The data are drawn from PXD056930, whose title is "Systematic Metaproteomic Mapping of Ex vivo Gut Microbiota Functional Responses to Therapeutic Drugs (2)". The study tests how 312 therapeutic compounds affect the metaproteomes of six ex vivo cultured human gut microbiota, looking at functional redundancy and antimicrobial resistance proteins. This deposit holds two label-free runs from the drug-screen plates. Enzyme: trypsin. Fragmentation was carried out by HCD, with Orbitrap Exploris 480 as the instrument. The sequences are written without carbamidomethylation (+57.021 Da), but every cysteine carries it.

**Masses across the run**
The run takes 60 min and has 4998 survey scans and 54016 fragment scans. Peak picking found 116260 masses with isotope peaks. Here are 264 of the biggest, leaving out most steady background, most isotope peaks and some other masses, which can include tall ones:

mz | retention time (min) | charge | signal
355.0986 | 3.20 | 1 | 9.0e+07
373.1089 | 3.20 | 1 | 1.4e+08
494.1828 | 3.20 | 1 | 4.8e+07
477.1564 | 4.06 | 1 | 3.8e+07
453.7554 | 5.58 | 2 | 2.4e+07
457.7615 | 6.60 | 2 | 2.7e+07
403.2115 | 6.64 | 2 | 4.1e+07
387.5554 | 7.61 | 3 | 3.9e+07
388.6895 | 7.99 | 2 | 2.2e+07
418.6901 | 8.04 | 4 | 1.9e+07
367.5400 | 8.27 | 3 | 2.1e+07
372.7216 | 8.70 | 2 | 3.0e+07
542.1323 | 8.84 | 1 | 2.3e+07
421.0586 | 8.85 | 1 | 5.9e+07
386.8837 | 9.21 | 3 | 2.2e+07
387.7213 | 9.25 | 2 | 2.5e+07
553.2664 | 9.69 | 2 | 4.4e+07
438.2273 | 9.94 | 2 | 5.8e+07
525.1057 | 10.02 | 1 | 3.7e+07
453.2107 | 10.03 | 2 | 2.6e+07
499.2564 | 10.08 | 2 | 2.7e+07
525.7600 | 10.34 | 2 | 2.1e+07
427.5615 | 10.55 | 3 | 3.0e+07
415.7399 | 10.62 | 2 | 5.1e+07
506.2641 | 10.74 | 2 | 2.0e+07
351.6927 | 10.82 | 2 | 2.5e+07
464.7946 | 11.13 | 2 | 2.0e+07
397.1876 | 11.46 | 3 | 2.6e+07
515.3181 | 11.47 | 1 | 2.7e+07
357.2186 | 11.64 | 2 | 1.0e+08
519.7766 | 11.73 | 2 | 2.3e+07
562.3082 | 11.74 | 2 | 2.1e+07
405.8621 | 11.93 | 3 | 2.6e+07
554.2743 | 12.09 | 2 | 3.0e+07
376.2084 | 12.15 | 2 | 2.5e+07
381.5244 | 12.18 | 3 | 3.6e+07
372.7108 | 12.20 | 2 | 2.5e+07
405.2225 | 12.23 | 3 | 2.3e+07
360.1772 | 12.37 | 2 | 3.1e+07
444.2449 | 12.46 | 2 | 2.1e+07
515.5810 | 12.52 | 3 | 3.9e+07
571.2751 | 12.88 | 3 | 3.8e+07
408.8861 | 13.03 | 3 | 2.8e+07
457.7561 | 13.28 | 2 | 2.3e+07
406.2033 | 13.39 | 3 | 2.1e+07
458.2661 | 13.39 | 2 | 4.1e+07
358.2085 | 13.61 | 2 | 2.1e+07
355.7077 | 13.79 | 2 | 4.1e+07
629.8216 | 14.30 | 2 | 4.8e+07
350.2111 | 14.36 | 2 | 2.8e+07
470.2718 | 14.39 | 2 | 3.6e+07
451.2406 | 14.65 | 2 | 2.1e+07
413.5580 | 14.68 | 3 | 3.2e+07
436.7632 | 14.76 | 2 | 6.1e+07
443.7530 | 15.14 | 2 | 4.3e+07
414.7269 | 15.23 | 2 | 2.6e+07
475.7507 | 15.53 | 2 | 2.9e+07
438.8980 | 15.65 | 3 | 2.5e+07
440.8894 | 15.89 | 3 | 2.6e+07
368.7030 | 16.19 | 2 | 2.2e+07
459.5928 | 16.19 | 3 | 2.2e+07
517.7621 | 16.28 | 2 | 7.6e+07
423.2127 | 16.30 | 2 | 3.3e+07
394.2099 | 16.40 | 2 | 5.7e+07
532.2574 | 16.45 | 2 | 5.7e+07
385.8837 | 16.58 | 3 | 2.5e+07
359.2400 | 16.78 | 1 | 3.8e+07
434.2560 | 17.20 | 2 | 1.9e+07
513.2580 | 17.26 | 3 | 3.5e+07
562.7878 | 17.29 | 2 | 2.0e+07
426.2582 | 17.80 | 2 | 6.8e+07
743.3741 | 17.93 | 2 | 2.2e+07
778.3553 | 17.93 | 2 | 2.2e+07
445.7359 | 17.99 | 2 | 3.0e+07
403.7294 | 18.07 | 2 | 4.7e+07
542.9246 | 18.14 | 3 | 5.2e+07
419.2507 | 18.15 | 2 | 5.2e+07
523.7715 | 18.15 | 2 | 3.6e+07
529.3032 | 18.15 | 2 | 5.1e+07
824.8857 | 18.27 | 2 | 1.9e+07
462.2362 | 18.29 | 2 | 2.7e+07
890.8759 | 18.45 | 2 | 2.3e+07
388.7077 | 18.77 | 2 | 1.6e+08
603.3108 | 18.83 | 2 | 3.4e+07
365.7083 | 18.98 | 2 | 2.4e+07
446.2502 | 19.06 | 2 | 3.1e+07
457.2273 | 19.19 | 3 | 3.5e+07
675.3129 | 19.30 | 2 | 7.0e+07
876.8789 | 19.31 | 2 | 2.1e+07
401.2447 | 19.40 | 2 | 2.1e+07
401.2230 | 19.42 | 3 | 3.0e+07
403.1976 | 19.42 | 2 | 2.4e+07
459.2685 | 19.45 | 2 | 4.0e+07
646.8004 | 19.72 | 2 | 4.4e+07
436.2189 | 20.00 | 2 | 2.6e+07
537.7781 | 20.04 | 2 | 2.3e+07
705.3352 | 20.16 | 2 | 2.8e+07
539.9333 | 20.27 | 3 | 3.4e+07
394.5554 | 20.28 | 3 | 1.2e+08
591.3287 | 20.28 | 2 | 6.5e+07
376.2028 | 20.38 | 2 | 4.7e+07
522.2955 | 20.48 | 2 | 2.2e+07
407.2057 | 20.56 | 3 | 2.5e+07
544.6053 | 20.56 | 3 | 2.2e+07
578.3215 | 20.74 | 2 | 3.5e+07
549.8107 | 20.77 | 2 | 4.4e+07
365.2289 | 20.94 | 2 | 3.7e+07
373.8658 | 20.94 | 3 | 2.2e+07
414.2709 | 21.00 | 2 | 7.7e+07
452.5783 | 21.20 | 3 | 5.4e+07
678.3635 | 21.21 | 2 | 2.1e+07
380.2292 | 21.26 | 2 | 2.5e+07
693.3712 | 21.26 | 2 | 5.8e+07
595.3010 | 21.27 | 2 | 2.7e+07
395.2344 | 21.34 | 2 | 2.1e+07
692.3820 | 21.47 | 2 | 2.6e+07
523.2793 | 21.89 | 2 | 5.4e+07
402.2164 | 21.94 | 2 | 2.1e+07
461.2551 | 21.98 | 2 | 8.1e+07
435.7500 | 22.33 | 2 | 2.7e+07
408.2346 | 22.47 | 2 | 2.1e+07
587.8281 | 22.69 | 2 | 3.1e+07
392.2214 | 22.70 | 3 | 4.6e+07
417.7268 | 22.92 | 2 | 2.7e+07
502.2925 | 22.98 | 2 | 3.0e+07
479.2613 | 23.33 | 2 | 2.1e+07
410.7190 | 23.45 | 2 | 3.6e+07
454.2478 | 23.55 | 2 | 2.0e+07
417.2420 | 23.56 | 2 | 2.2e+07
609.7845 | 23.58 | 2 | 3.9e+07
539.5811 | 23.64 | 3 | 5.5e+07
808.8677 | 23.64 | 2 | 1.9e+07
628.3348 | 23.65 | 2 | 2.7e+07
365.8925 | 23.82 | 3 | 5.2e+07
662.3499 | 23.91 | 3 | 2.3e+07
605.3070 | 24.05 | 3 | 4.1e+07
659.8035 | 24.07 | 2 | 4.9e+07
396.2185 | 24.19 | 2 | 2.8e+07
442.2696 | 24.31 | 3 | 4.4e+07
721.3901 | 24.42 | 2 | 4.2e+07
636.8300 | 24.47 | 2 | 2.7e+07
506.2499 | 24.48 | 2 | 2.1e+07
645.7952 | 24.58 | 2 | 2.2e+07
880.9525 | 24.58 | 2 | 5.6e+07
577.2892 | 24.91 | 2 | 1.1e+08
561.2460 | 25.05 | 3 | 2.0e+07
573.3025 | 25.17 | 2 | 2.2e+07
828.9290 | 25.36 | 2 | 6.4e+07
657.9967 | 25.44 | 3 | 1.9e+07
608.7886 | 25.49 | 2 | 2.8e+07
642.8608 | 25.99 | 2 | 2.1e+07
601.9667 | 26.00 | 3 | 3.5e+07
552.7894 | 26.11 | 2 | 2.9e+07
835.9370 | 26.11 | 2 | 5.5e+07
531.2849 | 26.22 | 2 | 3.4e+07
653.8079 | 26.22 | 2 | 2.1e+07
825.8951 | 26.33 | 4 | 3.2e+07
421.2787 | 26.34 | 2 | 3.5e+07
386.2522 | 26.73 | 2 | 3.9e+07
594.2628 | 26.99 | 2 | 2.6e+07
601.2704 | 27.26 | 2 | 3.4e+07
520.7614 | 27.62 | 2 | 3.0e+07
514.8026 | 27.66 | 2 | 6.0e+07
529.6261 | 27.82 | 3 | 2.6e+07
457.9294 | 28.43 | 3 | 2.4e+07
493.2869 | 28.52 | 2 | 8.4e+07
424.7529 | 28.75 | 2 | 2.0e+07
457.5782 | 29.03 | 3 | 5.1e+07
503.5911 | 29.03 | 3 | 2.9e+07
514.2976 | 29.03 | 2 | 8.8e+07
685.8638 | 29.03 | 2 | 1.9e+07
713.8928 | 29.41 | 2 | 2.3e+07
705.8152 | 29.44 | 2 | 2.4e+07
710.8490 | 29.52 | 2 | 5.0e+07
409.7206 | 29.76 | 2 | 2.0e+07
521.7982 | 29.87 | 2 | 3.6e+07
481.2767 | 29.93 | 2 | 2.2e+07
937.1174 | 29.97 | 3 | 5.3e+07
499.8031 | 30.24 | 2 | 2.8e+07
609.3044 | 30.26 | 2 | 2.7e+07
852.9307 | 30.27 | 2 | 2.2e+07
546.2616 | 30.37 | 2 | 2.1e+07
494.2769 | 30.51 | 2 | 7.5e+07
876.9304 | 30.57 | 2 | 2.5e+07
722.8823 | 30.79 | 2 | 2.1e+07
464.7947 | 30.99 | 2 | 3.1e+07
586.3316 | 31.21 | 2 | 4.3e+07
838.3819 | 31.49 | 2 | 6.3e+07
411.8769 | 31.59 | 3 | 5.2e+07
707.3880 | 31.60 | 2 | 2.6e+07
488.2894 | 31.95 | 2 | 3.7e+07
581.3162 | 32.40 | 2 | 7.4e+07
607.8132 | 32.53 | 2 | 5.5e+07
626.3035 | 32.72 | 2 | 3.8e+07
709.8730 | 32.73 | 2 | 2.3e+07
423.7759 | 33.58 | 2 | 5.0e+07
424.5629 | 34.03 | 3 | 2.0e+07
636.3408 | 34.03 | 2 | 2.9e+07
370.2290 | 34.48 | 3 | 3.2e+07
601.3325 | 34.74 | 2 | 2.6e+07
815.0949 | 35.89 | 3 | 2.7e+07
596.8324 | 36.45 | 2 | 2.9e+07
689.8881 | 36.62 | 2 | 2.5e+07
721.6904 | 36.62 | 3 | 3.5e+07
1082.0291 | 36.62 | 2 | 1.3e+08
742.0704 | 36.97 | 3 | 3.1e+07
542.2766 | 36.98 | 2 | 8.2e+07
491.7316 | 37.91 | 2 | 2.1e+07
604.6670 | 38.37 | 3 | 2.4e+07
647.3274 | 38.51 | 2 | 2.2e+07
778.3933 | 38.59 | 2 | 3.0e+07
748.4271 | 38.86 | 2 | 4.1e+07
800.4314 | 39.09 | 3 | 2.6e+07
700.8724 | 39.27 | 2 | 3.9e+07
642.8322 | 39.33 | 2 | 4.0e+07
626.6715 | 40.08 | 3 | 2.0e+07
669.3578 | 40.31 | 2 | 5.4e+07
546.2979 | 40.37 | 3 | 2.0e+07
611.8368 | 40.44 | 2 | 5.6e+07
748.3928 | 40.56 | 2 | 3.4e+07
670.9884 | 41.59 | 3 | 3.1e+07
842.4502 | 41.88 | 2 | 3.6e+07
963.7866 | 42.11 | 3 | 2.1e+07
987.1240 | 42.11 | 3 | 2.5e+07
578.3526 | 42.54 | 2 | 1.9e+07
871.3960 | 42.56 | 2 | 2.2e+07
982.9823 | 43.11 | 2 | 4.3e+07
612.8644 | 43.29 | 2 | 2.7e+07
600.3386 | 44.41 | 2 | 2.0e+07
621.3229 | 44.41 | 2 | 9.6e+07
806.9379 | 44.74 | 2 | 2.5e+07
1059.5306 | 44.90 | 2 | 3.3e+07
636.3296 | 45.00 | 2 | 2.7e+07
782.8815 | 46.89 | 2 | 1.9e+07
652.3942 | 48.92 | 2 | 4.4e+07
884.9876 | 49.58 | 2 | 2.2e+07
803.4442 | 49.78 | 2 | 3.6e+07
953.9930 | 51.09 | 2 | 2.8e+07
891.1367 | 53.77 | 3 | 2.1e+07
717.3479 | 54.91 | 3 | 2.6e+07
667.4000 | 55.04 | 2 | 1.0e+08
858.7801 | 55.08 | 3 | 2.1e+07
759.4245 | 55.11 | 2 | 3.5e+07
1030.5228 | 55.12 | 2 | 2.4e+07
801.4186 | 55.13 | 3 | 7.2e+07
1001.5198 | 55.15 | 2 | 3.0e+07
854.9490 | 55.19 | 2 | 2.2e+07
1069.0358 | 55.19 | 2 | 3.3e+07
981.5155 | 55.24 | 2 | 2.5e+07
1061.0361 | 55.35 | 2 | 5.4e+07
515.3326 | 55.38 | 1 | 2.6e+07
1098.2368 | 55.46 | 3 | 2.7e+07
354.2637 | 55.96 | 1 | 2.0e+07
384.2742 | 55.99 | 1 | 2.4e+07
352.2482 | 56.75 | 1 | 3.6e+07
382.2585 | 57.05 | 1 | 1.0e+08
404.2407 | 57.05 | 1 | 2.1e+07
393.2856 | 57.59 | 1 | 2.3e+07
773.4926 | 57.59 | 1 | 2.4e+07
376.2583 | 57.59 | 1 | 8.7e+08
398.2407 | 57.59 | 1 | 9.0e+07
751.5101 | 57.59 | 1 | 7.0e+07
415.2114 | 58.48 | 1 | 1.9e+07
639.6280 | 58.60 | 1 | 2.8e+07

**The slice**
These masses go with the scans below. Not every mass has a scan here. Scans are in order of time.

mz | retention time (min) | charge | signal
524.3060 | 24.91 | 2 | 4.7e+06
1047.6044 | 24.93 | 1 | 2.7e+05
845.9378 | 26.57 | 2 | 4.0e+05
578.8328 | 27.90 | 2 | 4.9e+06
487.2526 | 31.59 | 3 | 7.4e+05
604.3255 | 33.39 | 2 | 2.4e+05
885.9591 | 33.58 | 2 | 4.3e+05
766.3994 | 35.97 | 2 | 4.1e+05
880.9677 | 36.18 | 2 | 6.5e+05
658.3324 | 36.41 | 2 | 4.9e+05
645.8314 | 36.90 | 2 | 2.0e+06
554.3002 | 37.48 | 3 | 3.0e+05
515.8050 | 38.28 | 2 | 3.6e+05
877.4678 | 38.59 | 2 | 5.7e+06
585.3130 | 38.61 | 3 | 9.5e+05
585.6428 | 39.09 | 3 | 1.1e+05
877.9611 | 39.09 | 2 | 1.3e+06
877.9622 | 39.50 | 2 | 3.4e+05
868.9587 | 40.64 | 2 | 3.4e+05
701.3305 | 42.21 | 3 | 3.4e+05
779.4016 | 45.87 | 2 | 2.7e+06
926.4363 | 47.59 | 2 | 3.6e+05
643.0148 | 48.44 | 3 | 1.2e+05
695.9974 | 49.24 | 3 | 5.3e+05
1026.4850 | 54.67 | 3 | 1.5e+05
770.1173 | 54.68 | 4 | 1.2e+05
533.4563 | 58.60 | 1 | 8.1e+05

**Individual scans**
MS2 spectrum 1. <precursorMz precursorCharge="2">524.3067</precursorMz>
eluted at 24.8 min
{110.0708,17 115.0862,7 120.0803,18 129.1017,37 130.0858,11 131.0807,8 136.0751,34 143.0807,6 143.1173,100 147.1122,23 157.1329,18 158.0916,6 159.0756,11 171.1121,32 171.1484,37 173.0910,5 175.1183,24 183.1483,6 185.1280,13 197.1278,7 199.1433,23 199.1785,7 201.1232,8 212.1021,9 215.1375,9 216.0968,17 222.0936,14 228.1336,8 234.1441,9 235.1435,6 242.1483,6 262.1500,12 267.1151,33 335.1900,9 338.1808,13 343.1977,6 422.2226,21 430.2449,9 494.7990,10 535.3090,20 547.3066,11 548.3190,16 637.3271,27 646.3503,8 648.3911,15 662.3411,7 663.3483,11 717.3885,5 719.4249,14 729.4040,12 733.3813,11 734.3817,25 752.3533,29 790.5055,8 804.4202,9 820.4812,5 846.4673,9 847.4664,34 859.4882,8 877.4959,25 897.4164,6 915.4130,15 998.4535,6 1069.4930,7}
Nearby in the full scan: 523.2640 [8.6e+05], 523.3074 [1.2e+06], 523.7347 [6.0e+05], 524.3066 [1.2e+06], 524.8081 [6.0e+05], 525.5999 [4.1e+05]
Peak annotations: 147.1122 [y1+ +K] | 234.1441 [y2+ +S] | 335.1900 [y3+ +T] | 422.2226 [y4+ +S] | 535.3090 [y5+ +I] | 648.3911 [y6+ +I] | 719.4249 [y7+ +A] | 820.4812 [y8+ +T] | 877.4959 [y9+ +G] | 171.1121 [b2+ +GL] | 228.1336 [b3+ +G] | 129.1017 [y1-H2O+] | 130.0858 [y1-NH3+] | 859.4882 [y9-H2O+] | 430.2449 [y9-H2O++] | 143.1173 [a2+] | 343.1977 [internal LGTA]
Best candidate: GLGTAIISTSK (prob. 99%)
Apparently also in the isolation window: GALSAVVADSR, 2+, precursor 523.29. Ions: 175.1183 [y1+] | 242.1483 [b3+] | 262.1500 [y2+] | 646.3503 [y6+] | 717.3885 [y7+] | 804.4202 [y8+]

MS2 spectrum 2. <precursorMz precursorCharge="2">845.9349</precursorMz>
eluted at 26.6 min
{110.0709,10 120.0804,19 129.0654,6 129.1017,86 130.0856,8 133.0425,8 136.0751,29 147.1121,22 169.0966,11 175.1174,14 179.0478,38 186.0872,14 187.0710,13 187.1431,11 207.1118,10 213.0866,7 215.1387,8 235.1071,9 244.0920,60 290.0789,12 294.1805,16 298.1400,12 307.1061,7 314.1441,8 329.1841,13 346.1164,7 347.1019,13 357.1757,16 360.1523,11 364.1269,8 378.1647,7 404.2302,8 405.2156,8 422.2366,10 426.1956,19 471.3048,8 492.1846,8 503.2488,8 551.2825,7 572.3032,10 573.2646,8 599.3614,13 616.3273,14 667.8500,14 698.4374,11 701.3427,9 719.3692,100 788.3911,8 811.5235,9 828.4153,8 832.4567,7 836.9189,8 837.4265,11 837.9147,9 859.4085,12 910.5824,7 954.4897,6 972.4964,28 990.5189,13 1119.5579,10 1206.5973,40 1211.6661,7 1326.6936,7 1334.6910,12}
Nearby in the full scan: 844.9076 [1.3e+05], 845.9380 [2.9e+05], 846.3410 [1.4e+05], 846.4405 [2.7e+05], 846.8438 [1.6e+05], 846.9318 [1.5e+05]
Peak annotations: 147.1121 [y1+ +K] | 294.1805 [y2+ +F] | 422.2366 [y3+ +Q] | 551.2825 [y4+ +E] | 719.3692 [y6+ +PA] | 832.4567 [y7+ +I] | 990.5189 [y9+ +SA] | 1119.5579 [y10+ +E] | 1206.5973 [y11+ +S] | 1334.6910 [y12+ +K] | 667.8500 [y12++] | 187.0710 [b2+ +DA] | 244.0920 [b3+ +G] | 357.1757 [b4+ +L] | 572.3032 [b6+ +KS] | 701.3427 [b7+ +E] | 859.4085 [b9+ +SA] | 972.4964 [b10+ +I] | 129.1017 [y1-H2O+] | 130.0856 [y1-NH3+] | 404.2302 [y3-H2O+] | 405.2156 [y3-NH3+] | 954.4897 [b10-H2O+] | 836.9189 [precursor-H2O++] | 837.4265 [precursor-NH3++] | 129.0654 [internal AG] | 169.0966 [internal PA] | 298.1400 [internal PAE] | 426.1956 [internal PAEQ] | 573.2646 [internal PAEQF] | 120.0804 [imm F]
Best candidate: DAGLKSESAIPAEQFK (prob. 99%)

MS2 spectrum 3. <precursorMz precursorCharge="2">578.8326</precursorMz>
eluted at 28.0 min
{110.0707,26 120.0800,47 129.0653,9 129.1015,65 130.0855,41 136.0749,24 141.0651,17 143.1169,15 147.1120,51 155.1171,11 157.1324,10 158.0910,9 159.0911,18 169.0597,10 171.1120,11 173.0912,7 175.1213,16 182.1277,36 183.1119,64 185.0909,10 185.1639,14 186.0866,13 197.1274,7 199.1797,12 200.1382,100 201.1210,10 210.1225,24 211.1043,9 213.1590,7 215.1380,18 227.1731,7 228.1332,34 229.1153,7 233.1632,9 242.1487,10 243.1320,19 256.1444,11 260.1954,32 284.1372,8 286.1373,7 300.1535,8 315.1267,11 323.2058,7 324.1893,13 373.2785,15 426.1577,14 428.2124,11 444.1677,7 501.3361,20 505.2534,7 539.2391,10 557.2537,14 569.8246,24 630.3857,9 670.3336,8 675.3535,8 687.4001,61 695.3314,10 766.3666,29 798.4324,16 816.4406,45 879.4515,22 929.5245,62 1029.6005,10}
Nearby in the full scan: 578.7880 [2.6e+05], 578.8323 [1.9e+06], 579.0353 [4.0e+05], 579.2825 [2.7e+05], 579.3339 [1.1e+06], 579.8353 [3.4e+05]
Peak annotations: 147.1120 [y1+ +K] | 260.1954 [y2+ +L] | 373.2785 [y3+ +I] | 501.3361 [y5+ +GA] | 687.4001 [y7+ +GE] | 816.4406 [y8+ +E] | 929.5245 [y9+ +L] | 228.1332 [b2+ +QV] | 129.1015 [y1-H2O+] | 130.0855 [y1-NH3+] | 798.4324 [y8-H2O+] | 210.1225 [b2-H2O+] | 211.1043 [b2-NH3+] | 323.2058 [b3-H2O+] | 324.1893 [b3-NH3+] | 695.3314 [b7-H2O+] | 766.3666 [b8-H2O+] | 879.4515 [b9-H2O+] | 200.1382 [a2+] | 569.8246 [precursor-H2O++] | 129.0653 [internal GA] | 185.1639 [internal VL-CO] | 199.1797 [internal IL-CO] | 213.1590 [internal VL] | 215.1380 [internal LE-CO] | 227.1731 [internal IL] | 242.1487 [internal GAI] | 243.1320 [internal LE] | 300.1535 [internal LEG] | 315.1267 [internal GEGA]
Best candidate: QVLEGEGAILK (prob. 99%)

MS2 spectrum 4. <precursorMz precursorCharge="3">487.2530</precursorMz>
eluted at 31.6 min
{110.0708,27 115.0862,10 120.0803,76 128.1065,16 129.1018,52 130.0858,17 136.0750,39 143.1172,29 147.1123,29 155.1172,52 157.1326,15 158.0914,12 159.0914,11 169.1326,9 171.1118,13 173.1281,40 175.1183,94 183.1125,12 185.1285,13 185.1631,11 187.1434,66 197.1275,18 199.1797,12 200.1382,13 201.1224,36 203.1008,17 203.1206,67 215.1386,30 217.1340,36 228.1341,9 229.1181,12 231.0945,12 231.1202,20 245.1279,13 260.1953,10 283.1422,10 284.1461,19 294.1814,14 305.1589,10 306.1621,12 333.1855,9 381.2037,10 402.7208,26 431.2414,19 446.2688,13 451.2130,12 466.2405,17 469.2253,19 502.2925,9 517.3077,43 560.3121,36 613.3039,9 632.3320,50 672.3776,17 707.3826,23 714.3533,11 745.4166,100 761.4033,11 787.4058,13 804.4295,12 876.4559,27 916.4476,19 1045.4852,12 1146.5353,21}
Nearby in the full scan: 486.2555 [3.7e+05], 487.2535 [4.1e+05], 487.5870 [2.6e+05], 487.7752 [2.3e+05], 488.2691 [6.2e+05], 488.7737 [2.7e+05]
Peak annotations: 147.1123 [y1+ +K] | 294.1814 [y2+ +F] | 431.2414 [y3+ +H] | 672.3776 [y6+ +GAL] | 787.4058 [y7+ +D] | 916.4476 [y8+ +E] | 1045.4852 [y9+ +E] | 1146.5353 [y10+ +T] | 201.1224 [b2+ +VT] | 129.1018 [y1-H2O+] | 130.0858 [y1-NH3+] | 183.1125 [b2-H2O+] | 173.1281 [a2+] | 110.0708 [imm H] | 120.0803 [imm F]
Best candidate: VTITEEDGALHFK (prob. 99%)

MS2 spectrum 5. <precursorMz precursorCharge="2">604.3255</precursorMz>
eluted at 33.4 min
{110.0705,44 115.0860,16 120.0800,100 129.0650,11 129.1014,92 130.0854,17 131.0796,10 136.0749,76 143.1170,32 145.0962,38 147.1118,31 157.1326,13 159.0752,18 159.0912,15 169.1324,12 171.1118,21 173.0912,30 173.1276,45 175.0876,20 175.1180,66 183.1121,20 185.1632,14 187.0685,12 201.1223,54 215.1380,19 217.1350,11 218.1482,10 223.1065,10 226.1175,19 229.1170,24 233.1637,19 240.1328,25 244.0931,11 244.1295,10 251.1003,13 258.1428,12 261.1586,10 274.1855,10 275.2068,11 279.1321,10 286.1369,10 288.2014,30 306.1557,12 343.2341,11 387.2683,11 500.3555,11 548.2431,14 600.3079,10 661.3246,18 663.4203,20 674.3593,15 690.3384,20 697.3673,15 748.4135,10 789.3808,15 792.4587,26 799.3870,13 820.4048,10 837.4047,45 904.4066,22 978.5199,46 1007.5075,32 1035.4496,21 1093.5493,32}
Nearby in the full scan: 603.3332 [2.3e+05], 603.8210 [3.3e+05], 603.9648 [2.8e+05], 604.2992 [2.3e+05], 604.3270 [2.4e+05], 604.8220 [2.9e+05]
Peak annotations: 175.1180 [y1+ +R] | 274.1855 [y2+ +V] | 387.2683 [y3+ +I] | 500.3555 [y4+ +I] | 663.4203 [y5+ +Y] | 792.4587 [y6+ +E] | 978.5199 [y8+ +GE] | 1093.5493 [y9+ +D] | 229.1170 [b2+ +LD] | 286.1369 [b3+ +G] | 201.1223 [a2+] | 258.1428 [a3+] | 136.0749 [imm Y]
Best candidate: LDGEEYIIVR via the M+1 peak (prob. 90%); or VTGIFTEGDLR (prob. 10%)
The evidence is split between these peptides.

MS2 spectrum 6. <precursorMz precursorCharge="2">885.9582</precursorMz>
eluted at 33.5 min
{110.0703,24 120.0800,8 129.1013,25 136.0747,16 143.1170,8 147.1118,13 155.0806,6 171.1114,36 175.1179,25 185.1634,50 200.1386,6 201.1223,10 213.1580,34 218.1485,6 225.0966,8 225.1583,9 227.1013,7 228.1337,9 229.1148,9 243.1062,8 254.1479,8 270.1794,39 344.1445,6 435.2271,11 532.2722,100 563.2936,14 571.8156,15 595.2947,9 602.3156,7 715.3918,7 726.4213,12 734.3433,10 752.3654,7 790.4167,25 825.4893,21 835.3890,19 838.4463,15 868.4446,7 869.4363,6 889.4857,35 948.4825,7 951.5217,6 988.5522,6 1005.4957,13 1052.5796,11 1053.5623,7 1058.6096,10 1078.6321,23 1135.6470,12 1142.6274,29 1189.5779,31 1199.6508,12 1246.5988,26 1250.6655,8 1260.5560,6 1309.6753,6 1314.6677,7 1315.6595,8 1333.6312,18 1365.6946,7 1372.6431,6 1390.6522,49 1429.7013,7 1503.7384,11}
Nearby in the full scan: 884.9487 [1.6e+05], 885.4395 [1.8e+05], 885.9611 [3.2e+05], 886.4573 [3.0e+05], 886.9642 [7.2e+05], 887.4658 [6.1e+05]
Peak annotations: 175.1179 [y1+ +R] | 563.2936 [y4+ +QM[Oxidation]I] | 790.4167 [y6+ +NI] | 889.4857 [y7+ +V] | 988.5522 [y8+ +V] | 1142.6274 [y10+ +PG] | 571.8156 [y10++] | 1199.6508 [y11+ +G] | 1314.6677 [y12+ +N[Deamidated]] | 1429.7013 [y13+ +D] | 213.1580 [b2+ +LV] | 726.4213 [y6-CH4SO+] | 825.4893 [y7-CH4SO+] | 1078.6321 [y10-CH4SO+] | 1135.6470 [y11-CH4SO+] | 1365.6946 [y13-CH4SO+] | 185.1634 [a2+] | 254.1479 [internal PGV] | 344.1445 [internal VED]
Best candidate: LVEDN[Deamidated]GPGVVNIQM[Oxidation]IR (prob. 99%)

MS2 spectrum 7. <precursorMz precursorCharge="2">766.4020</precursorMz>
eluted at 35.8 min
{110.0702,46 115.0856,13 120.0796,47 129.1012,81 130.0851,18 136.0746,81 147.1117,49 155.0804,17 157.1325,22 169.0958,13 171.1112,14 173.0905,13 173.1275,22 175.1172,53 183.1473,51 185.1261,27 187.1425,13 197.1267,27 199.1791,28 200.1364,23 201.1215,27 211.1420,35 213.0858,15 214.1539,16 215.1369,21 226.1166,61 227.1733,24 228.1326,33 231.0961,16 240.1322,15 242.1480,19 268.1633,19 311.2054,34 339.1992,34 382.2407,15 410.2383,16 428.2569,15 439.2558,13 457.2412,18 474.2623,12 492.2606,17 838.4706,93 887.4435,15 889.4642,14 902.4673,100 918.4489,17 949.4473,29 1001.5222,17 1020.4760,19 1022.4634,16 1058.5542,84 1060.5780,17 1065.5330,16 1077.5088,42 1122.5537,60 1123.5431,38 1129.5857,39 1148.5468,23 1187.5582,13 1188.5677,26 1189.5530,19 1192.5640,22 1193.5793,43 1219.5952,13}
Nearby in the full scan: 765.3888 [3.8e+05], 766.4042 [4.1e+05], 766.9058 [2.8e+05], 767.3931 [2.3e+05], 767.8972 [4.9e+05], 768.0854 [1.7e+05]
Peak annotations: 175.1172 [y1+ +R] | 492.2606 [y4+ +M[Oxidation]GI] | 902.4673 [y8+] | 1065.5330 [y9+ +Y] | 1122.5537 [y10+ +G] | 1193.5793 [y11+ +A] | 226.1166 [b3+ +AGP] | 339.1992 [b4+ +L] | 410.2383 [b5+ +A] | 1187.5582 [b12+] | 428.2569 [y4-CH4SO+] | 838.4706 [y8-CH4SO+] | 1058.5542 [y10-CH4SO+] | 1129.5857 [y11-CH4SO+] | 311.2054 [a4+] | 382.2407 [a5+] | 242.1480 [internal LAG] | 268.1633 [internal GPL] | 136.0746 [imm Y]
Best candidate: AGPLAGYPVVDM[Oxidation]GIR (prob. 99%)

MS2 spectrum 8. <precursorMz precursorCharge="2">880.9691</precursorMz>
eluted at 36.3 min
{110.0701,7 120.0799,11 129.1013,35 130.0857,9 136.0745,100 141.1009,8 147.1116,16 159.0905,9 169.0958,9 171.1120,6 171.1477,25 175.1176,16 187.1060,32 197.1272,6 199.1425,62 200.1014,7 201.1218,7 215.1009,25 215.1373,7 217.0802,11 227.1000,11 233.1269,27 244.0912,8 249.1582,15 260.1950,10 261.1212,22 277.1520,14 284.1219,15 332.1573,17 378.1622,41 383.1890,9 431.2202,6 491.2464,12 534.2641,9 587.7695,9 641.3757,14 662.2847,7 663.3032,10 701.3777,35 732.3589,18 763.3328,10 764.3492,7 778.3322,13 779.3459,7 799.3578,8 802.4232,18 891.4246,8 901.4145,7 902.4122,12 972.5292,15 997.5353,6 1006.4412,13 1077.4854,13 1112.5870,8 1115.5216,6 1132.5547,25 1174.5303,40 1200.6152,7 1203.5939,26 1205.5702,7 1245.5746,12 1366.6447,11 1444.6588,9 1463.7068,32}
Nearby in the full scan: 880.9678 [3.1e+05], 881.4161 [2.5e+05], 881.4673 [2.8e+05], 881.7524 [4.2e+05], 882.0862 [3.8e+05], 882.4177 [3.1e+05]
Peak annotations: 147.1116 [y1+ +K] | 260.1950 [y2+ +I] | 701.3777 [y6+] | 802.4232 [y7+ +T] | 972.5292 [y9+ +GL] | 1132.5547 [y10+ +C] | 1203.5939 [y11+ +A] | 1366.6447 [y12+ +Y] | 1463.7068 [y13+ +P] | 732.3589 [y13++] | 199.1425 [b2+ +VV] | 129.1013 [y1-H2O+] | 130.0857 [y1-NH3+] | 1115.5216 [y10-NH3+] | 171.1477 [a2+] | 332.1573 [internal PYA] | 136.0745 [imm Y]
Best candidate: VVVPYACGLTPTNEIK (prob. 99%)
Apparently also in the isolation window: DVYLVDYSDKAQAPADIDECNLK, 3+, precursor 881.42. Ions: 215.1009 [b2+] | 378.1622 [b3+] | 491.2464 [b4+] | 534.2641 [y4+] | 663.3032 [y5+] | 778.3322 [y6+] | 1006.4412 [y8+] | 1077.4854 [y9+] | 1174.5303 [y10+] | 1245.5746 [y11+] | 1444.6588 [y13+]

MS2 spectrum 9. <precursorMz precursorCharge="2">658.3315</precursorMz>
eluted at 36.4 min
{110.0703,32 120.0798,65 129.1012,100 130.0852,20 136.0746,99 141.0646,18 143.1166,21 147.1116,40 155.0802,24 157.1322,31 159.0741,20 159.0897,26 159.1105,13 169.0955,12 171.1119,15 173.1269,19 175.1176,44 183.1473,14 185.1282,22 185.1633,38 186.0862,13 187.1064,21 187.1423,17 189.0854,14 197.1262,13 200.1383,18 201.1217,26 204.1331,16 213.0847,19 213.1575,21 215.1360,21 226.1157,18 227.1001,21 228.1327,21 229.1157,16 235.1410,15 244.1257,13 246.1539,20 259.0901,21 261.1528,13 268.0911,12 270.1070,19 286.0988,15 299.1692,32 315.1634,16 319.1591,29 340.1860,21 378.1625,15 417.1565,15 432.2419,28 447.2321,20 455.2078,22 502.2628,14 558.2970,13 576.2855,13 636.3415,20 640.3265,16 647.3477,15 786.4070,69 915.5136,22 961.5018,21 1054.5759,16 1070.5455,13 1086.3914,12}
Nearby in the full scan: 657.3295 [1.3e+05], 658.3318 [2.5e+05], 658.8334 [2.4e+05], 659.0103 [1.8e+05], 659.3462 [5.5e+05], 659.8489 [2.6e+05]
Peak annotations: 147.1116 [y1+ +K] | 204.1331 [y2+ +G] | 261.1528 [y3+ +G] | 447.2321 [y4+ +W] | 786.4070 [y7+ +PLE] | 159.0741 [b2+ +GT] | 417.1565 [b4+ +EE] | 129.1012 [y1-H2O+] | 130.0852 [y1-NH3+] | 187.1064 [y2-NH3+] | 244.1257 [y3-NH3+] | 141.0646 [b2-H2O+] | 270.1070 [b3-H2O+] | 340.1860 [internal EIP] | 159.0897 [imm W]
Best candidate: GTEEIPLEWGGK (prob. 99%)

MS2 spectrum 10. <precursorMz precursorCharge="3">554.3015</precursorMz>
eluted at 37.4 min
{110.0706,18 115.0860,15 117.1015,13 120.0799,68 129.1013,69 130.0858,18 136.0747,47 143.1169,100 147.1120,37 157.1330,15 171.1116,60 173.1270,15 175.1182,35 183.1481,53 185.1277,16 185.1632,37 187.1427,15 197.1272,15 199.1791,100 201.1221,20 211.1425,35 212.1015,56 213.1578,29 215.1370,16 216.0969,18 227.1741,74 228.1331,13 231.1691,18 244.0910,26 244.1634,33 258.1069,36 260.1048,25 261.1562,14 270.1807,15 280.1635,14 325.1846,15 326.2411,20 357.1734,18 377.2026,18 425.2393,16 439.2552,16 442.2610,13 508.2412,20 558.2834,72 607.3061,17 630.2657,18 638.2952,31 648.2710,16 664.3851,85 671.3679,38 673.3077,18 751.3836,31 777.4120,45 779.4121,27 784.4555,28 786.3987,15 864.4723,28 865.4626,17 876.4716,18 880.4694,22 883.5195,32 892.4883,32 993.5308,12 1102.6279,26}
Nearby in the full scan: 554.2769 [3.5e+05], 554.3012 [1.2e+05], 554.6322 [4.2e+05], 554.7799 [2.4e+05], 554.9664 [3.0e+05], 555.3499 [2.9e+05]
Peak annotations: 175.1182 [y1+ +R] | 664.3851 [y6+] | 779.4121 [y7+ +D] | 892.4883 [y8+ +I] | 1102.6279 [y10+ +PI] | 171.1116 [b2+ +AV] | 357.1734 [b4+ +AD] | 638.2952 [b7-H2O+] | 751.3836 [b8-H2O+] | 143.1169 [a2+] | 258.1069 [internal ADA] | 439.2552 [internal PIID] | 110.0706 [imm H]
Best candidate: AVADAMPIIDPAAIHR (prob. 90%)

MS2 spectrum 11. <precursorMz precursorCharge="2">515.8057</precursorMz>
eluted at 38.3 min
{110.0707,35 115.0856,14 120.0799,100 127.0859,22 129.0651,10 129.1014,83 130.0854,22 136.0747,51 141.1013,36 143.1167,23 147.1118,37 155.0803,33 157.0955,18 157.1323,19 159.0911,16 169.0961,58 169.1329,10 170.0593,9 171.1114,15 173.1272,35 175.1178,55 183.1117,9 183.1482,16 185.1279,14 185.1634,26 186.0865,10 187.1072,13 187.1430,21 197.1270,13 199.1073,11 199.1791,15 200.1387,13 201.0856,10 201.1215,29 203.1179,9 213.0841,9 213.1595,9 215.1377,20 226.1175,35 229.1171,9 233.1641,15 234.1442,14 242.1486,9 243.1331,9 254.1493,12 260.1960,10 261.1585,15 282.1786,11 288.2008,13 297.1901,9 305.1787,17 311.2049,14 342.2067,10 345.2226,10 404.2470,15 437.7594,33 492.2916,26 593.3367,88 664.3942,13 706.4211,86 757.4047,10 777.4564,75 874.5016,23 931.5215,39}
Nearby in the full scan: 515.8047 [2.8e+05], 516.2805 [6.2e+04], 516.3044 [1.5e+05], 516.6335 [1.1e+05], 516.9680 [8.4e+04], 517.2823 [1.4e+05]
Peak annotations: 175.1178 [y1+ +R] | 288.2008 [y2+ +L] | 345.2226 [y3+ +G] | 492.2916 [y4+ +F] | 593.3367 [y5+ +T] | 706.4211 [y6+ +L] | 777.4564 [y7+ +A] | 874.5016 [y8+ +P] | 437.7594 [y8++] | 931.5215 [y9+ +G] | 157.0955 [b2+ +VG] | 254.1493 [b3+ +P] | 129.1014 [a2+] | 127.0859 [internal GP-CO] | 141.1013 [internal PA-CO] | 143.1167 [internal GL-CO] | 155.0803 [internal GP] | 157.1323 [internal AL-CO] | 169.0961 [internal PA] | 171.1114 [internal GL] | 185.1279 [internal AL] | 187.1430 [internal LT-CO] | 197.1270 [internal LT-H2O] | 215.1377 [internal LT] | 226.1175 [internal GPA] | 282.1786 [internal PAL] | 120.0799 [imm F]
Best candidate: VGPALTFGLR (prob. 99%)

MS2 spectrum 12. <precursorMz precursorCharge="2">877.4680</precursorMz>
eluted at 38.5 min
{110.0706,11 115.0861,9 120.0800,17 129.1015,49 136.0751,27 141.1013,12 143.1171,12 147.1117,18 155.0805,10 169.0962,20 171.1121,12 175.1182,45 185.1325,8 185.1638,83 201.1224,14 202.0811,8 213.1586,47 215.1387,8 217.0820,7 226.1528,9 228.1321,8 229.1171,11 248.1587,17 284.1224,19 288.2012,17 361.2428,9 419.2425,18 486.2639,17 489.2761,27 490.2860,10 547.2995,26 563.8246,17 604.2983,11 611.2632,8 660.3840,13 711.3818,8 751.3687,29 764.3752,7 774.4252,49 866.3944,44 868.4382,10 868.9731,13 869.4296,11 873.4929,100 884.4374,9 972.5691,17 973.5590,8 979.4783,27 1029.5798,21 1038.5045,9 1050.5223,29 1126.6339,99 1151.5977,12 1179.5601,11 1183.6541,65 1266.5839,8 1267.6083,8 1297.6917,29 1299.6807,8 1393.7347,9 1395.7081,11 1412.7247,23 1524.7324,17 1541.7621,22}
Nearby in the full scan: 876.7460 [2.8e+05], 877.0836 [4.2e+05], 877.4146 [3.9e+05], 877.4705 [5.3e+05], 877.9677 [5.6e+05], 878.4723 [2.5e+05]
Against scan 6, the neutral mass is about 16.98 Da lighter. Recurring here: scan 6's b2+ and y1+. Shifted by that mass: that scan's y12+ to 1297.6917, y13+ to 1412.7247.
Peak annotations: 175.1182 [y1+ +R] | 288.2012 [y2+ +I] | 419.2425 [y3+ +M] | 547.2995 [y4+ +Q] | 660.3840 [y5+ +I] | 774.4252 [y6+ +N] | 873.4929 [y7+ +V] | 972.5691 [y8+ +V] | 1029.5798 [y9+ +G] | 1126.6339 [y10+ +P] | 563.8246 [y10++] | 1183.6541 [y11+ +G] | 1297.6917 [y12+ +N] | 1412.7247 [y13+ +D] | 1541.7621 [y14+ +E] | 213.1586 [b2+ +LV] | 1395.7081 [y13-NH3+] | 1524.7324 [y14-NH3+] | 611.2632 [b6-NH3+] | 185.1638 [a2+] | 155.0805 [internal GP] | 201.1224 [internal VE-CO] | 228.1321 [internal NI] | 229.1171 [internal VE]
Best candidate: LVEDNGPGVVNIQMIR (prob. 99%)
Apparently also in the isolation window: IGLGGGAASSMTTGSNSEALDFDSVQR, 3+, precursor 876.75. Ions: 171.1121 [b2+] | 489.2761 [y4+] | 604.2983 [y5+] | 751.3687 [y6+] | 866.3944 [y7+] | 979.4783 [y8+] | 1050.5223 [y9+] | 1179.5601 [y10+] | 1266.5839 [y11+]

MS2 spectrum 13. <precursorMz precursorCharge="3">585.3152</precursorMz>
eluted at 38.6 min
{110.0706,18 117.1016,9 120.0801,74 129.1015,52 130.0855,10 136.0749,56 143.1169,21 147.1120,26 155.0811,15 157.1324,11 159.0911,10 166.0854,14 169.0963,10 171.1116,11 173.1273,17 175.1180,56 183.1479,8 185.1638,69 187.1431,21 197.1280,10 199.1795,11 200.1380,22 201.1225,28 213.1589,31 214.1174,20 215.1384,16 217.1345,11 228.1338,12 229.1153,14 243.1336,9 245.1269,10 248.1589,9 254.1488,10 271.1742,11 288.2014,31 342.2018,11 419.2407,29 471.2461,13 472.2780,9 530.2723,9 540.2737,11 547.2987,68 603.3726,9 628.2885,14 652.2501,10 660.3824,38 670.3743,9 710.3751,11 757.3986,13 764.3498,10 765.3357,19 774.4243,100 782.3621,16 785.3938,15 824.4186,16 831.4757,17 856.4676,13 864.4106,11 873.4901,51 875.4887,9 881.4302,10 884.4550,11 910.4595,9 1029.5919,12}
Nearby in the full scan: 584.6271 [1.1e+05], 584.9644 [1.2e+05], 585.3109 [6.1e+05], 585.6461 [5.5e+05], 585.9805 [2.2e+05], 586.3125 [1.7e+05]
Same neutral mass as scan 12, in a different charge state and at about the same time. Shared peaks include that scan's b2+, y1+, y2+, y3+, y4+, y5+, y6+ and y7+.
Peak annotations: 175.1180 [y1+ +R] | 288.2014 [y2+ +I] | 419.2407 [y3+ +M] | 547.2987 [y4+ +Q] | 660.3824 [y5+ +I] | 774.4243 [y6+ +N] | 873.4901 [y7+ +V] | 213.1589 [b2+ +LV] | 342.2018 [b3+ +E] | 628.2885 [b6+ +DNG] | 782.3621 [b8+ +PG] | 881.4302 [b9+ +V] | 271.1742 [y2-NH3+] | 530.2723 [y4-NH3+] | 757.3986 [y6-NH3+] | 856.4676 [y7-NH3+] | 764.3498 [b8-H2O+] | 765.3357 [b8-NH3+] | 864.4106 [b9-NH3+] | 185.1638 [a2+] | 155.0811 [internal GP] | 200.1380 [internal NI-CO] | 201.1225 [internal VE-CO] | 214.1174 [internal VN] | 228.1338 [internal NI] | 229.1153 [internal VE] | 254.1488 [internal PGV]
Best candidate: LVEDNGPGVVNIQMIR (prob. 99%)
Apparently also in the isolation window: KPAENLGNVDLLEITK, 3+, precursor 585.33. Ions: 147.1120 [y1+] | 248.1589 [y2+] | 540.2737 [b5+] | 710.3751 [b7+] | 824.4186 [b8+] | 831.4757 [y7+]

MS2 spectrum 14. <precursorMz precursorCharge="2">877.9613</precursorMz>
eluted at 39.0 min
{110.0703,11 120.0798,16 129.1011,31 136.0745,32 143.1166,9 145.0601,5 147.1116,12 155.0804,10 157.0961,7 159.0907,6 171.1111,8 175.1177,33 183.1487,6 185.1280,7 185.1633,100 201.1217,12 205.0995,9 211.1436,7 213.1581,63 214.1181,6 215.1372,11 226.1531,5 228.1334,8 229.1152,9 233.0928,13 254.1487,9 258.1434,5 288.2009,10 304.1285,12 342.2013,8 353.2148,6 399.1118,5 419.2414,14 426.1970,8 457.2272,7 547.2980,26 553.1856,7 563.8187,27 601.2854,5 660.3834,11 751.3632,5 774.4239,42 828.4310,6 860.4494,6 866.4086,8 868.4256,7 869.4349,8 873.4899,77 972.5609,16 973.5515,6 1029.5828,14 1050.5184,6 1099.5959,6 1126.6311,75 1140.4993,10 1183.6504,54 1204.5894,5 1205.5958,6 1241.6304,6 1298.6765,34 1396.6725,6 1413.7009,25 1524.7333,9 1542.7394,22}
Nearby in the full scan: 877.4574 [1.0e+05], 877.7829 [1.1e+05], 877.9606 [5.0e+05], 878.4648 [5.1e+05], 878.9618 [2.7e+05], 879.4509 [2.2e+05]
Relative to scan 13, the neutral mass is about 0.98 Da heavier. The peaks in common include that scan's b3+, y1+, y2+, y3+, y4+, y5+, y6+ and y7+.
Peak annotations: 175.1177 [y1+ +R] | 288.2009 [y2+ +I] | 419.2414 [y3+ +M] | 547.2980 [y4+ +Q] | 660.3834 [y5+ +I] | 774.4239 [y6+ +N] | 873.4899 [y7+ +V] | 972.5609 [y8+ +V] | 1029.5828 [y9+ +G] | 1126.6311 [y10+ +P] | 563.8187 [y10++] | 1183.6504 [y11+ +G] | 1298.6765 [y12+ +N[Deamidated]] | 1413.7009 [y13+ +D] | 1542.7394 [y14+ +E] | 213.1581 [b2+ +LV] | 342.2013 [b3+ +E] | 457.2272 [b4+ +D] | 1396.6725 [y13-NH3+] | 1524.7333 [y14-H2O+] | 185.1633 [a2+] | 869.4349 [precursor-NH3++] | 129.1011 [internal GV-CO] | 155.0804 [internal GP] | 157.0961 [internal GV] | 201.1217 [internal VE-CO] | 214.1181 [internal VN] | 228.1334 [internal NI] | 229.1152 [internal VE] | 254.1487 [internal PGV] | 353.2148 [internal PGVV]
Best candidate: LVEDN[Deamidated]GPGVVNIQMIR (prob. 99%)

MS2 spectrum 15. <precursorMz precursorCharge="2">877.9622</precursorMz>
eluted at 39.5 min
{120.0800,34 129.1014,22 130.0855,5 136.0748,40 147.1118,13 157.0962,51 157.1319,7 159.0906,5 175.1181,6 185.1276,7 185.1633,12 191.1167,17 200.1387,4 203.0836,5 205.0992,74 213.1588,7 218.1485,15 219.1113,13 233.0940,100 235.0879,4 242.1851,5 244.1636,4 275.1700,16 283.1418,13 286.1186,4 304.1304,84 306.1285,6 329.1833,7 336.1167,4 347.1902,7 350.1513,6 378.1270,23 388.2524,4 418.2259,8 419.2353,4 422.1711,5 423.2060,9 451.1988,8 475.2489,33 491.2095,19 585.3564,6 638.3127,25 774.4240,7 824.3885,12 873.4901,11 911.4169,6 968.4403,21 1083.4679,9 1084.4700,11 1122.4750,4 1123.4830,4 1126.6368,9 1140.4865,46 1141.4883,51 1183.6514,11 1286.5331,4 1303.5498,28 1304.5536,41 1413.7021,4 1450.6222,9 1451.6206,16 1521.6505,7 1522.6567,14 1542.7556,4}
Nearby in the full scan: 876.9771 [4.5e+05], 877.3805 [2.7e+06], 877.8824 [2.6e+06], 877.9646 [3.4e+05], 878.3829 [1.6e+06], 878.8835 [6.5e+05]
The same precursor as scan 14. Recurring here: scan 14's y1+, y3+, y6+, y7+, y10+, y11+, y13+ and y14+.
Peak annotations: 175.1181 [y1+ +R] | 419.2353 [y3+ +MI] | 774.4240 [y6+ +NIQ] | 873.4901 [y7+ +V] | 1126.6368 [y10+ +PGV] | 1183.6514 [y11+ +G] | 1413.7021 [y13+ +DN[Deamidated]] | 1542.7556 [y14+ +E] | 213.1588 [b2+ +LV] | 185.1633 [a2+]
Best candidate: LVEDN[Deamidated]GPGVVNIQMIR (prob. 80%)

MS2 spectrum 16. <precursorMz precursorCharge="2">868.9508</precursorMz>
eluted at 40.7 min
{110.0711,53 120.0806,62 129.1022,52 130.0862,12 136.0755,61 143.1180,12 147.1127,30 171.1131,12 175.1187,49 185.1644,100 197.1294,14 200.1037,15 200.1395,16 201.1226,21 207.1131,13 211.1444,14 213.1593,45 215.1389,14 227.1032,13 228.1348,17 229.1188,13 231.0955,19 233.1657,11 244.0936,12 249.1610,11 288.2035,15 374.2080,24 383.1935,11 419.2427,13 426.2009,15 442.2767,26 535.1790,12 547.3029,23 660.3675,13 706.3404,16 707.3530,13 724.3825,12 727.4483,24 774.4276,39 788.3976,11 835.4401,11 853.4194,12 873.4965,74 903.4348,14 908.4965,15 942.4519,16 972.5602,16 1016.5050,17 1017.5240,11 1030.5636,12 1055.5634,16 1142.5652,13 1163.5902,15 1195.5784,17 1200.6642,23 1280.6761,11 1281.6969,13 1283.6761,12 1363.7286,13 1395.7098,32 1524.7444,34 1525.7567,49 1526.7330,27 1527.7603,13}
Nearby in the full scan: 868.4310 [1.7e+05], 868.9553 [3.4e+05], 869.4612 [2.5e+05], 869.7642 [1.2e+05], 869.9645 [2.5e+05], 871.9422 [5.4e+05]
Compared with scan 12, this peptide measures about 17.03 Da lighter. The peaks in common include that scan's b2+, y1+, y2+, y3+, y4+, y6+, y7+ and y8+. Shifted by that mass: scan 12's y12+ to 1280.6761, y13+ to 1395.7098, y14+ to 1524.7444.
Peak annotations: 175.1187 [y1+ +R] | 288.2035 [y2+ +I] | 419.2427 [y3+ +M] | 547.3029 [y4+ +Q] | 774.4276 [y6+ +NI] | 873.4965 [y7+ +V] | 972.5602 [y8+ +V] | 1280.6761 [y12+] | 1395.7098 [y13+ +D] | 1524.7444 [y14+ +E] | 213.1593 [b2+ +LV] | 185.1644 [a2+] | 1525.7567 [y14+ M+1]
Best candidate: LVEDN[Ammonia-loss]GPGVVNIQMIR (prob. 70%)

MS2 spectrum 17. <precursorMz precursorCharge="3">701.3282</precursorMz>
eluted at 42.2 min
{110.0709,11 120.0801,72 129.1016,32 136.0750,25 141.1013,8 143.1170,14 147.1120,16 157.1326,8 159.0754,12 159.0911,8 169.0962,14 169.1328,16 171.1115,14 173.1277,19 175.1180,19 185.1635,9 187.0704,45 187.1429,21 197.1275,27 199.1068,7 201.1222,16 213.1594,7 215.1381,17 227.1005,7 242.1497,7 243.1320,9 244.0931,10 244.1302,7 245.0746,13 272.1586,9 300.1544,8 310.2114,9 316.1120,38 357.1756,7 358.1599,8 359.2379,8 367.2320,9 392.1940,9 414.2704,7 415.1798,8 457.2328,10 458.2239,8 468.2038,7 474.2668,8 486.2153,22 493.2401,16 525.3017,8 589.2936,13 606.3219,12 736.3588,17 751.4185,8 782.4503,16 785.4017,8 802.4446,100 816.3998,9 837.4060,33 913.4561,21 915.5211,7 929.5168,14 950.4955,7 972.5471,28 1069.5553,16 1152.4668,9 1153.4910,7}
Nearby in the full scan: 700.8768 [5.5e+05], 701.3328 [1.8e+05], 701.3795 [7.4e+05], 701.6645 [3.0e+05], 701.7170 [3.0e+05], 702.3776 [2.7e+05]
Peak annotations: 175.1180 [y1+ +R] | 359.2379 [y3+ +AL] | 474.2668 [y4+ +D] | 589.2936 [y5+ +D] | 736.3588 [y6+ +F] | 837.4060 [y7+ +T] | 950.4955 [y8+ +I] | 244.1302 [b2+ +KD] | 1152.4668 [b10+] | 457.2328 [y4-NH3+] | 227.1005 [b2-NH3+] | 300.1544 [internal DAL] | 358.1599 [internal DEI] | 415.1798 [internal DDAL] | 120.0801 [imm F]
Best candidate: KDPTATM[Oxidation]FDEITFDDALR (prob. 90%)
Apparently also in the isolation window: ADELGIPVITNMK, 2+, precursor 700.88. Ions: 147.1120 [y1+] | 187.0704 [b2+] | 316.1120 [b3+] | 392.1940 [y3+] | 486.2153 [b5+] | 493.2401 [y4+] | 606.3219 [y5+] | 802.4446 [y7+] | 972.5471 [y9+]

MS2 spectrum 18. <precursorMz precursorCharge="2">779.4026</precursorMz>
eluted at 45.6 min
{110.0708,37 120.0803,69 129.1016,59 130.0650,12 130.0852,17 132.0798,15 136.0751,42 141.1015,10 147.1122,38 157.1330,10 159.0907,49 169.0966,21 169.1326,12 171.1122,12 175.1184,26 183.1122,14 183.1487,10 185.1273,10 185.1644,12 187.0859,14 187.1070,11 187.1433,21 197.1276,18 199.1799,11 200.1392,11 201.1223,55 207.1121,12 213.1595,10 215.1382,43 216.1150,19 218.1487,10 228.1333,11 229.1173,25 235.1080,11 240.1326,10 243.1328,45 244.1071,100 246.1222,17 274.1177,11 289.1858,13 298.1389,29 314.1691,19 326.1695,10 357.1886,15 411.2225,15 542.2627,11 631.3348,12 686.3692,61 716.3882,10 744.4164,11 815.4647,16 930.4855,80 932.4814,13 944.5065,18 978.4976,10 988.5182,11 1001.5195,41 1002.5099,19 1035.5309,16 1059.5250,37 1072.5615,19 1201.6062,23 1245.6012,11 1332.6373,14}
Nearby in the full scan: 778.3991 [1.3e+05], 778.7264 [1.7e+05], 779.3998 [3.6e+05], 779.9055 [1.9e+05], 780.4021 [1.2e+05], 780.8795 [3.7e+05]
Peak annotations: 147.1122 [y1+ +K] | 686.3692 [y6+] | 930.4855 [y8+ +PF] | 1001.5195 [y9+ +A] | 1072.5615 [y10+ +A] | 1201.6062 [y11+ +E] | 244.1071 [b2+ +GW] | 357.1886 [b3+ +I] | 129.1016 [y1-H2O+] | 130.0852 [y1-NH3+] | 216.1150 [a2+] | 240.1326 [internal AAP] | 298.1389 [internal PAE] | 314.1691 [internal IEA] | 411.2225 [internal PAEL] | 120.0803 [imm F] | 159.0907 [imm W]
Best candidate: GWIEAAPFPAELEK (prob. 99%)

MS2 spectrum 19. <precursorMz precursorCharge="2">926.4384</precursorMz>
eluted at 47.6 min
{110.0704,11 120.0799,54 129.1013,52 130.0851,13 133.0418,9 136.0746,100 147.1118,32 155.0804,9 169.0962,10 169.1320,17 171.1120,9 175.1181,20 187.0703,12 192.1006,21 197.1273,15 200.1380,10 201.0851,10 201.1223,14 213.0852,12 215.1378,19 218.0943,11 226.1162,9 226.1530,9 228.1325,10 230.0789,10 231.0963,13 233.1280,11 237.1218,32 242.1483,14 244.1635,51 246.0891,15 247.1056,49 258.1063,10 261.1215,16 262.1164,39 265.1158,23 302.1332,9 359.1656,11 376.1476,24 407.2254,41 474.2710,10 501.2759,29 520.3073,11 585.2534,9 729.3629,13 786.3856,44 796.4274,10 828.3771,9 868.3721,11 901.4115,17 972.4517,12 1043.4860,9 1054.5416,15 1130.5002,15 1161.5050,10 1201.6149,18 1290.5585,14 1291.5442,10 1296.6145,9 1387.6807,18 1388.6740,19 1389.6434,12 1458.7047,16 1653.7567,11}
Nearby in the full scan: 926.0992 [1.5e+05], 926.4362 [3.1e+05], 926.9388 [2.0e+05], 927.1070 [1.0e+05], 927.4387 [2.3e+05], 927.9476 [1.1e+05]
Peak annotations: 147.1118 [y1+ +K] | 244.1635 [y2+ +P] | 407.2254 [y3+ +Y] | 520.3073 [y4+ +I] | 1054.5416 [y8+] | 1201.6149 [y9+ +F] | 1387.6807 [y11+ +GE] | 1458.7047 [y12+ +A] | 265.1158 [b2+ +YT] | 129.1013 [y1-H2O+] | 130.0851 [y1-NH3+] | 226.1530 [y2-H2O+] | 247.1056 [b2-H2O+] | 376.1476 [b3-H2O+] | 237.1218 [a2+] | 187.0703 [internal GE] | 201.0851 [internal EA] | 213.0852 [internal TE-H2O] | 231.0963 [internal TE] | 233.1280 [internal YP-CO] | 258.1063 [internal EAG] | 261.1215 [internal YP] | 302.1332 [internal TEA] | 120.0799 [imm F] | 136.0746 [imm Y] | 1388.6740 [y11+ M+1]
Best candidate: YTEAGEFEEYLIYPK (prob. 99%)

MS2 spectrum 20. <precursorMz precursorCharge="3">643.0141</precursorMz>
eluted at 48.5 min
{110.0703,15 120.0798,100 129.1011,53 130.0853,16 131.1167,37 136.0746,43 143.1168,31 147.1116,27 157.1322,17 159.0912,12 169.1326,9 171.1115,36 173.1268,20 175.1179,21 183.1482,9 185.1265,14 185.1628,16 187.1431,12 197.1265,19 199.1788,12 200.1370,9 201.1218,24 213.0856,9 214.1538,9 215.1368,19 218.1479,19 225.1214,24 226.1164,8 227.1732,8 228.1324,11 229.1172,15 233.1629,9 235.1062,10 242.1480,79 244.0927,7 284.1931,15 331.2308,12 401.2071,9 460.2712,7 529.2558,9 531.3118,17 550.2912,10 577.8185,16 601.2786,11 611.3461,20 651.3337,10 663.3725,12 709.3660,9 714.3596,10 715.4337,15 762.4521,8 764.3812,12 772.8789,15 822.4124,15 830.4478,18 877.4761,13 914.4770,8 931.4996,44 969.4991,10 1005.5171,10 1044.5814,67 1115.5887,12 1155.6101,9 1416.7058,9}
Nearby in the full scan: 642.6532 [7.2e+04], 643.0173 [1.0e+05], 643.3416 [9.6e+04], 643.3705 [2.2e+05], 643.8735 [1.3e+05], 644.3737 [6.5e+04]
Peak annotations: 147.1116 [y1+ +K] | 218.1479 [y2+ +A] | 331.2308 [y3+ +I] | 460.2712 [y4+ +E] | 931.4996 [y7+ +WRE] | 1044.5814 [y8+ +I] | 1115.5887 [y9+ +A] | 651.3337 [y11++ +AD] | 1416.7058 [y12+ +D] | 772.8789 [y13++ +Q] | 822.4124 [y14++ +V] | 914.4770 [y16++ +AI] | 171.1115 [b2+ +VA] | 284.1931 [b3+ +I] | 129.1011 [y1-H2O+] | 130.0853 [y1-NH3+] | 200.1370 [y2-H2O+] | 201.1218 [y2-NH3+] | 764.3812 [y13-NH3++] | 143.1168 [a2+] | 159.0912 [imm W]
Best candidate: VAIVQDADAIWREEIAK (prob. 99%)

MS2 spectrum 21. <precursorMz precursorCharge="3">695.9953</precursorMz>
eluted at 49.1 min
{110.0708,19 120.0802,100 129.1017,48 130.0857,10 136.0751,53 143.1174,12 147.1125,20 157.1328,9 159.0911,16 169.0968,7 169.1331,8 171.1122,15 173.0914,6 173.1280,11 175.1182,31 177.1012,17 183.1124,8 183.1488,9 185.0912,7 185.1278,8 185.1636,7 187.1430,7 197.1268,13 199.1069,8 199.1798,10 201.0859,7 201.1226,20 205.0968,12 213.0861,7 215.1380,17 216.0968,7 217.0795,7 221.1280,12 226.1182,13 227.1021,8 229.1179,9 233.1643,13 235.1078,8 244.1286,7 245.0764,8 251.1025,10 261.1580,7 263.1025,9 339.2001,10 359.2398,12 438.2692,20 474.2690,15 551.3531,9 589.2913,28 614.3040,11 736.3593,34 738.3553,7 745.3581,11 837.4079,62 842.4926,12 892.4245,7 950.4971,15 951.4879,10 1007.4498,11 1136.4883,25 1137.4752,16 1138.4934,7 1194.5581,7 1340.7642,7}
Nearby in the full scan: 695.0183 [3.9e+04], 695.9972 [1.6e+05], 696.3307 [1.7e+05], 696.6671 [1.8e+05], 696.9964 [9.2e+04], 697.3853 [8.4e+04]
Relative to scan 17, the neutral mass is about 16.00 Da lighter. Recurring here: that scan's b2+, y1+, y3+, y4+, y5+, y6+, y7+ and y8+. Shifted by that mass: scan 17's b10+ to 1136.4883.
Peak annotations: 175.1182 [y1+ +R] | 359.2398 [y3+ +AL] | 474.2690 [y4+ +D] | 589.2913 [y5+ +D] | 736.3593 [y6+ +F] | 837.4079 [y7+ +T] | 950.4971 [y8+ +I] | 1194.5581 [y10+ +DE] | 244.1286 [b2+ +KD] | 614.3040 [b6+] | 745.3581 [b7+ +M] | 892.4245 [b8+ +F] | 1007.4498 [b9+ +D] | 1136.4883 [b10+ +E] | 226.1182 [b2-H2O+] | 227.1021 [b2-NH3+] | 157.1328 [internal AL-CO] | 171.1122 [internal PT-CO] | 173.0914 [internal TA] | 185.0912 [internal DP-CO] | 185.1278 [internal AL] | 187.1430 [internal IT-CO] | 197.1268 [internal IT-H2O] | 199.1069 [internal PT] | 213.0861 [internal DP] | 215.1380 [internal IT] | 217.0795 [internal DE-CO] | 235.1078 [internal FD-CO] | 245.0764 [internal DE] | 263.1025 [internal FD] | 120.0802 [imm F]
Best candidate: KDPTATMFDEITFDDALR (prob. 99%)

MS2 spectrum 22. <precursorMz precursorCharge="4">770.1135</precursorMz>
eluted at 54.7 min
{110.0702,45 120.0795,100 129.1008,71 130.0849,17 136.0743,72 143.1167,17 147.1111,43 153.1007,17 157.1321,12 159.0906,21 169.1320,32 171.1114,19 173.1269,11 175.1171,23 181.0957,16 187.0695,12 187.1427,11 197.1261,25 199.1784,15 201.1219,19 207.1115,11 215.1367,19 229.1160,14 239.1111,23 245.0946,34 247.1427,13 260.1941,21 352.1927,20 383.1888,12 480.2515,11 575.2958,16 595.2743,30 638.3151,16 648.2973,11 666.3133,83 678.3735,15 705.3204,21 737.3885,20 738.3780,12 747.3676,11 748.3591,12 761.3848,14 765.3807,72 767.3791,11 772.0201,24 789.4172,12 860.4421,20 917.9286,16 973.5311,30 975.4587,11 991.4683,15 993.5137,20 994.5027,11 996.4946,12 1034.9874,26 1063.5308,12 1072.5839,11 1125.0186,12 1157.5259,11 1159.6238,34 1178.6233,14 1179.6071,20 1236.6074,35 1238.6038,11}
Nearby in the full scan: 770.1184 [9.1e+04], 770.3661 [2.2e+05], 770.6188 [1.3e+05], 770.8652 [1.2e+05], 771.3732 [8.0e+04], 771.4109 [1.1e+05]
Peak annotations: 147.1111 [y1+ +K] | 260.1941 [y2+ +I] | 575.2958 [y5+ +ADE] | 789.4172 [y7+ +TI] | 993.5137 [y9+ +GF] | 1236.6074 [y11+ +GW] | 917.9286 [y16++] | 991.4683 [y17++ +F] | 1034.9874 [y18++ +S] | 239.1111 [b2+ +TH] | 352.1927 [b3+ +L] | 480.2515 [b4+ +Q] | 595.2743 [b5+ +D] | 666.3133 [b6+ +A] | 765.3807 [b7+ +V] | 383.1888 [b7++] | 129.1008 [y1-H2O+] | 130.0849 [y1-NH3+] | 648.2973 [b6-H2O+] | 747.3676 [b7-H2O+] | 748.3591 [b7-NH3+] | 638.3151 [a6+] | 737.3885 [a7+] | 143.1167 [internal AV-CO] | 169.1320 [internal VP-CO] | 171.1114 [internal AV] | 187.0695 [internal DA] | 187.1427 [internal TI-CO] | 197.1261 [internal VP] | 215.1367 [internal TI] | 245.0946 [internal PM[Oxidation]] | 110.0702 [imm H] | 120.0795 [imm F] | 159.0906 [imm W]
Best candidate: THLQDAVPM[Oxidation]SFGQEFHGWGFTIADEIK (prob. 99%)

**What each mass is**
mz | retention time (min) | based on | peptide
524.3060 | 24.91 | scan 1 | GLGTAIISTSK
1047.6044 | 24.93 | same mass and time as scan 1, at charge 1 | GLGTAIISTSK
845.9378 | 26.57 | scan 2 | DAGLKSESAIPAEQFK
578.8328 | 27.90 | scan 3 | QVLEGEGAILK
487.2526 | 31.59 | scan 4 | VTITEEDGALHFK
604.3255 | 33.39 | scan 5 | LDGEEYIIVR via the M+1 peak
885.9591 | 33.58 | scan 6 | LVEDN[Deamidated]GPGVVNIQM[Oxidation]IR
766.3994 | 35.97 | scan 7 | AGPLAGYPVVDM[Oxidation]GIR
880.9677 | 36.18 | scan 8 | VVVPYACGLTPTNEIK
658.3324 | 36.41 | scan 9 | GTEEIPLEWGGK
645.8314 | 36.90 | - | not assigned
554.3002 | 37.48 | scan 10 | AVADAMPIIDPAAIHR
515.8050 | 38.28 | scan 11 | VGPALTFGLR
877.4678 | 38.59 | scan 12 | LVEDNGPGVVNIQMIR
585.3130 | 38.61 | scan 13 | LVEDNGPGVVNIQMIR
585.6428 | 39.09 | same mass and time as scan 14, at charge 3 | LVEDN[Deamidated]GPGVVNIQMIR
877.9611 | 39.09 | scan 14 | LVEDN[Deamidated]GPGVVNIQMIR
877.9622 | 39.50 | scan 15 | LVEDN[Deamidated]GPGVVNIQMIR (uncertain)
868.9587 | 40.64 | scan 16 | LVEDN[Ammonia-loss]GPGVVNIQMIR (uncertain)
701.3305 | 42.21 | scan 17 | KDPTATM[Oxidation]FDEITFDDALR
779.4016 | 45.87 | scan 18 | GWIEAAPFPAELEK
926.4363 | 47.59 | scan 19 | YTEAGEFEEYLIYPK
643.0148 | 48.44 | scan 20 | VAIVQDADAIWREEIAK
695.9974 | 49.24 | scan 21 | KDPTATMFDEITFDDALR
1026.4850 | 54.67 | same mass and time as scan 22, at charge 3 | THLQDAVPM[Oxidation]SFGQEFHGWGFTIADEIK
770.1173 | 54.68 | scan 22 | THLQDAVPM[Oxidation]SFGQEFHGWGFTIADEIK
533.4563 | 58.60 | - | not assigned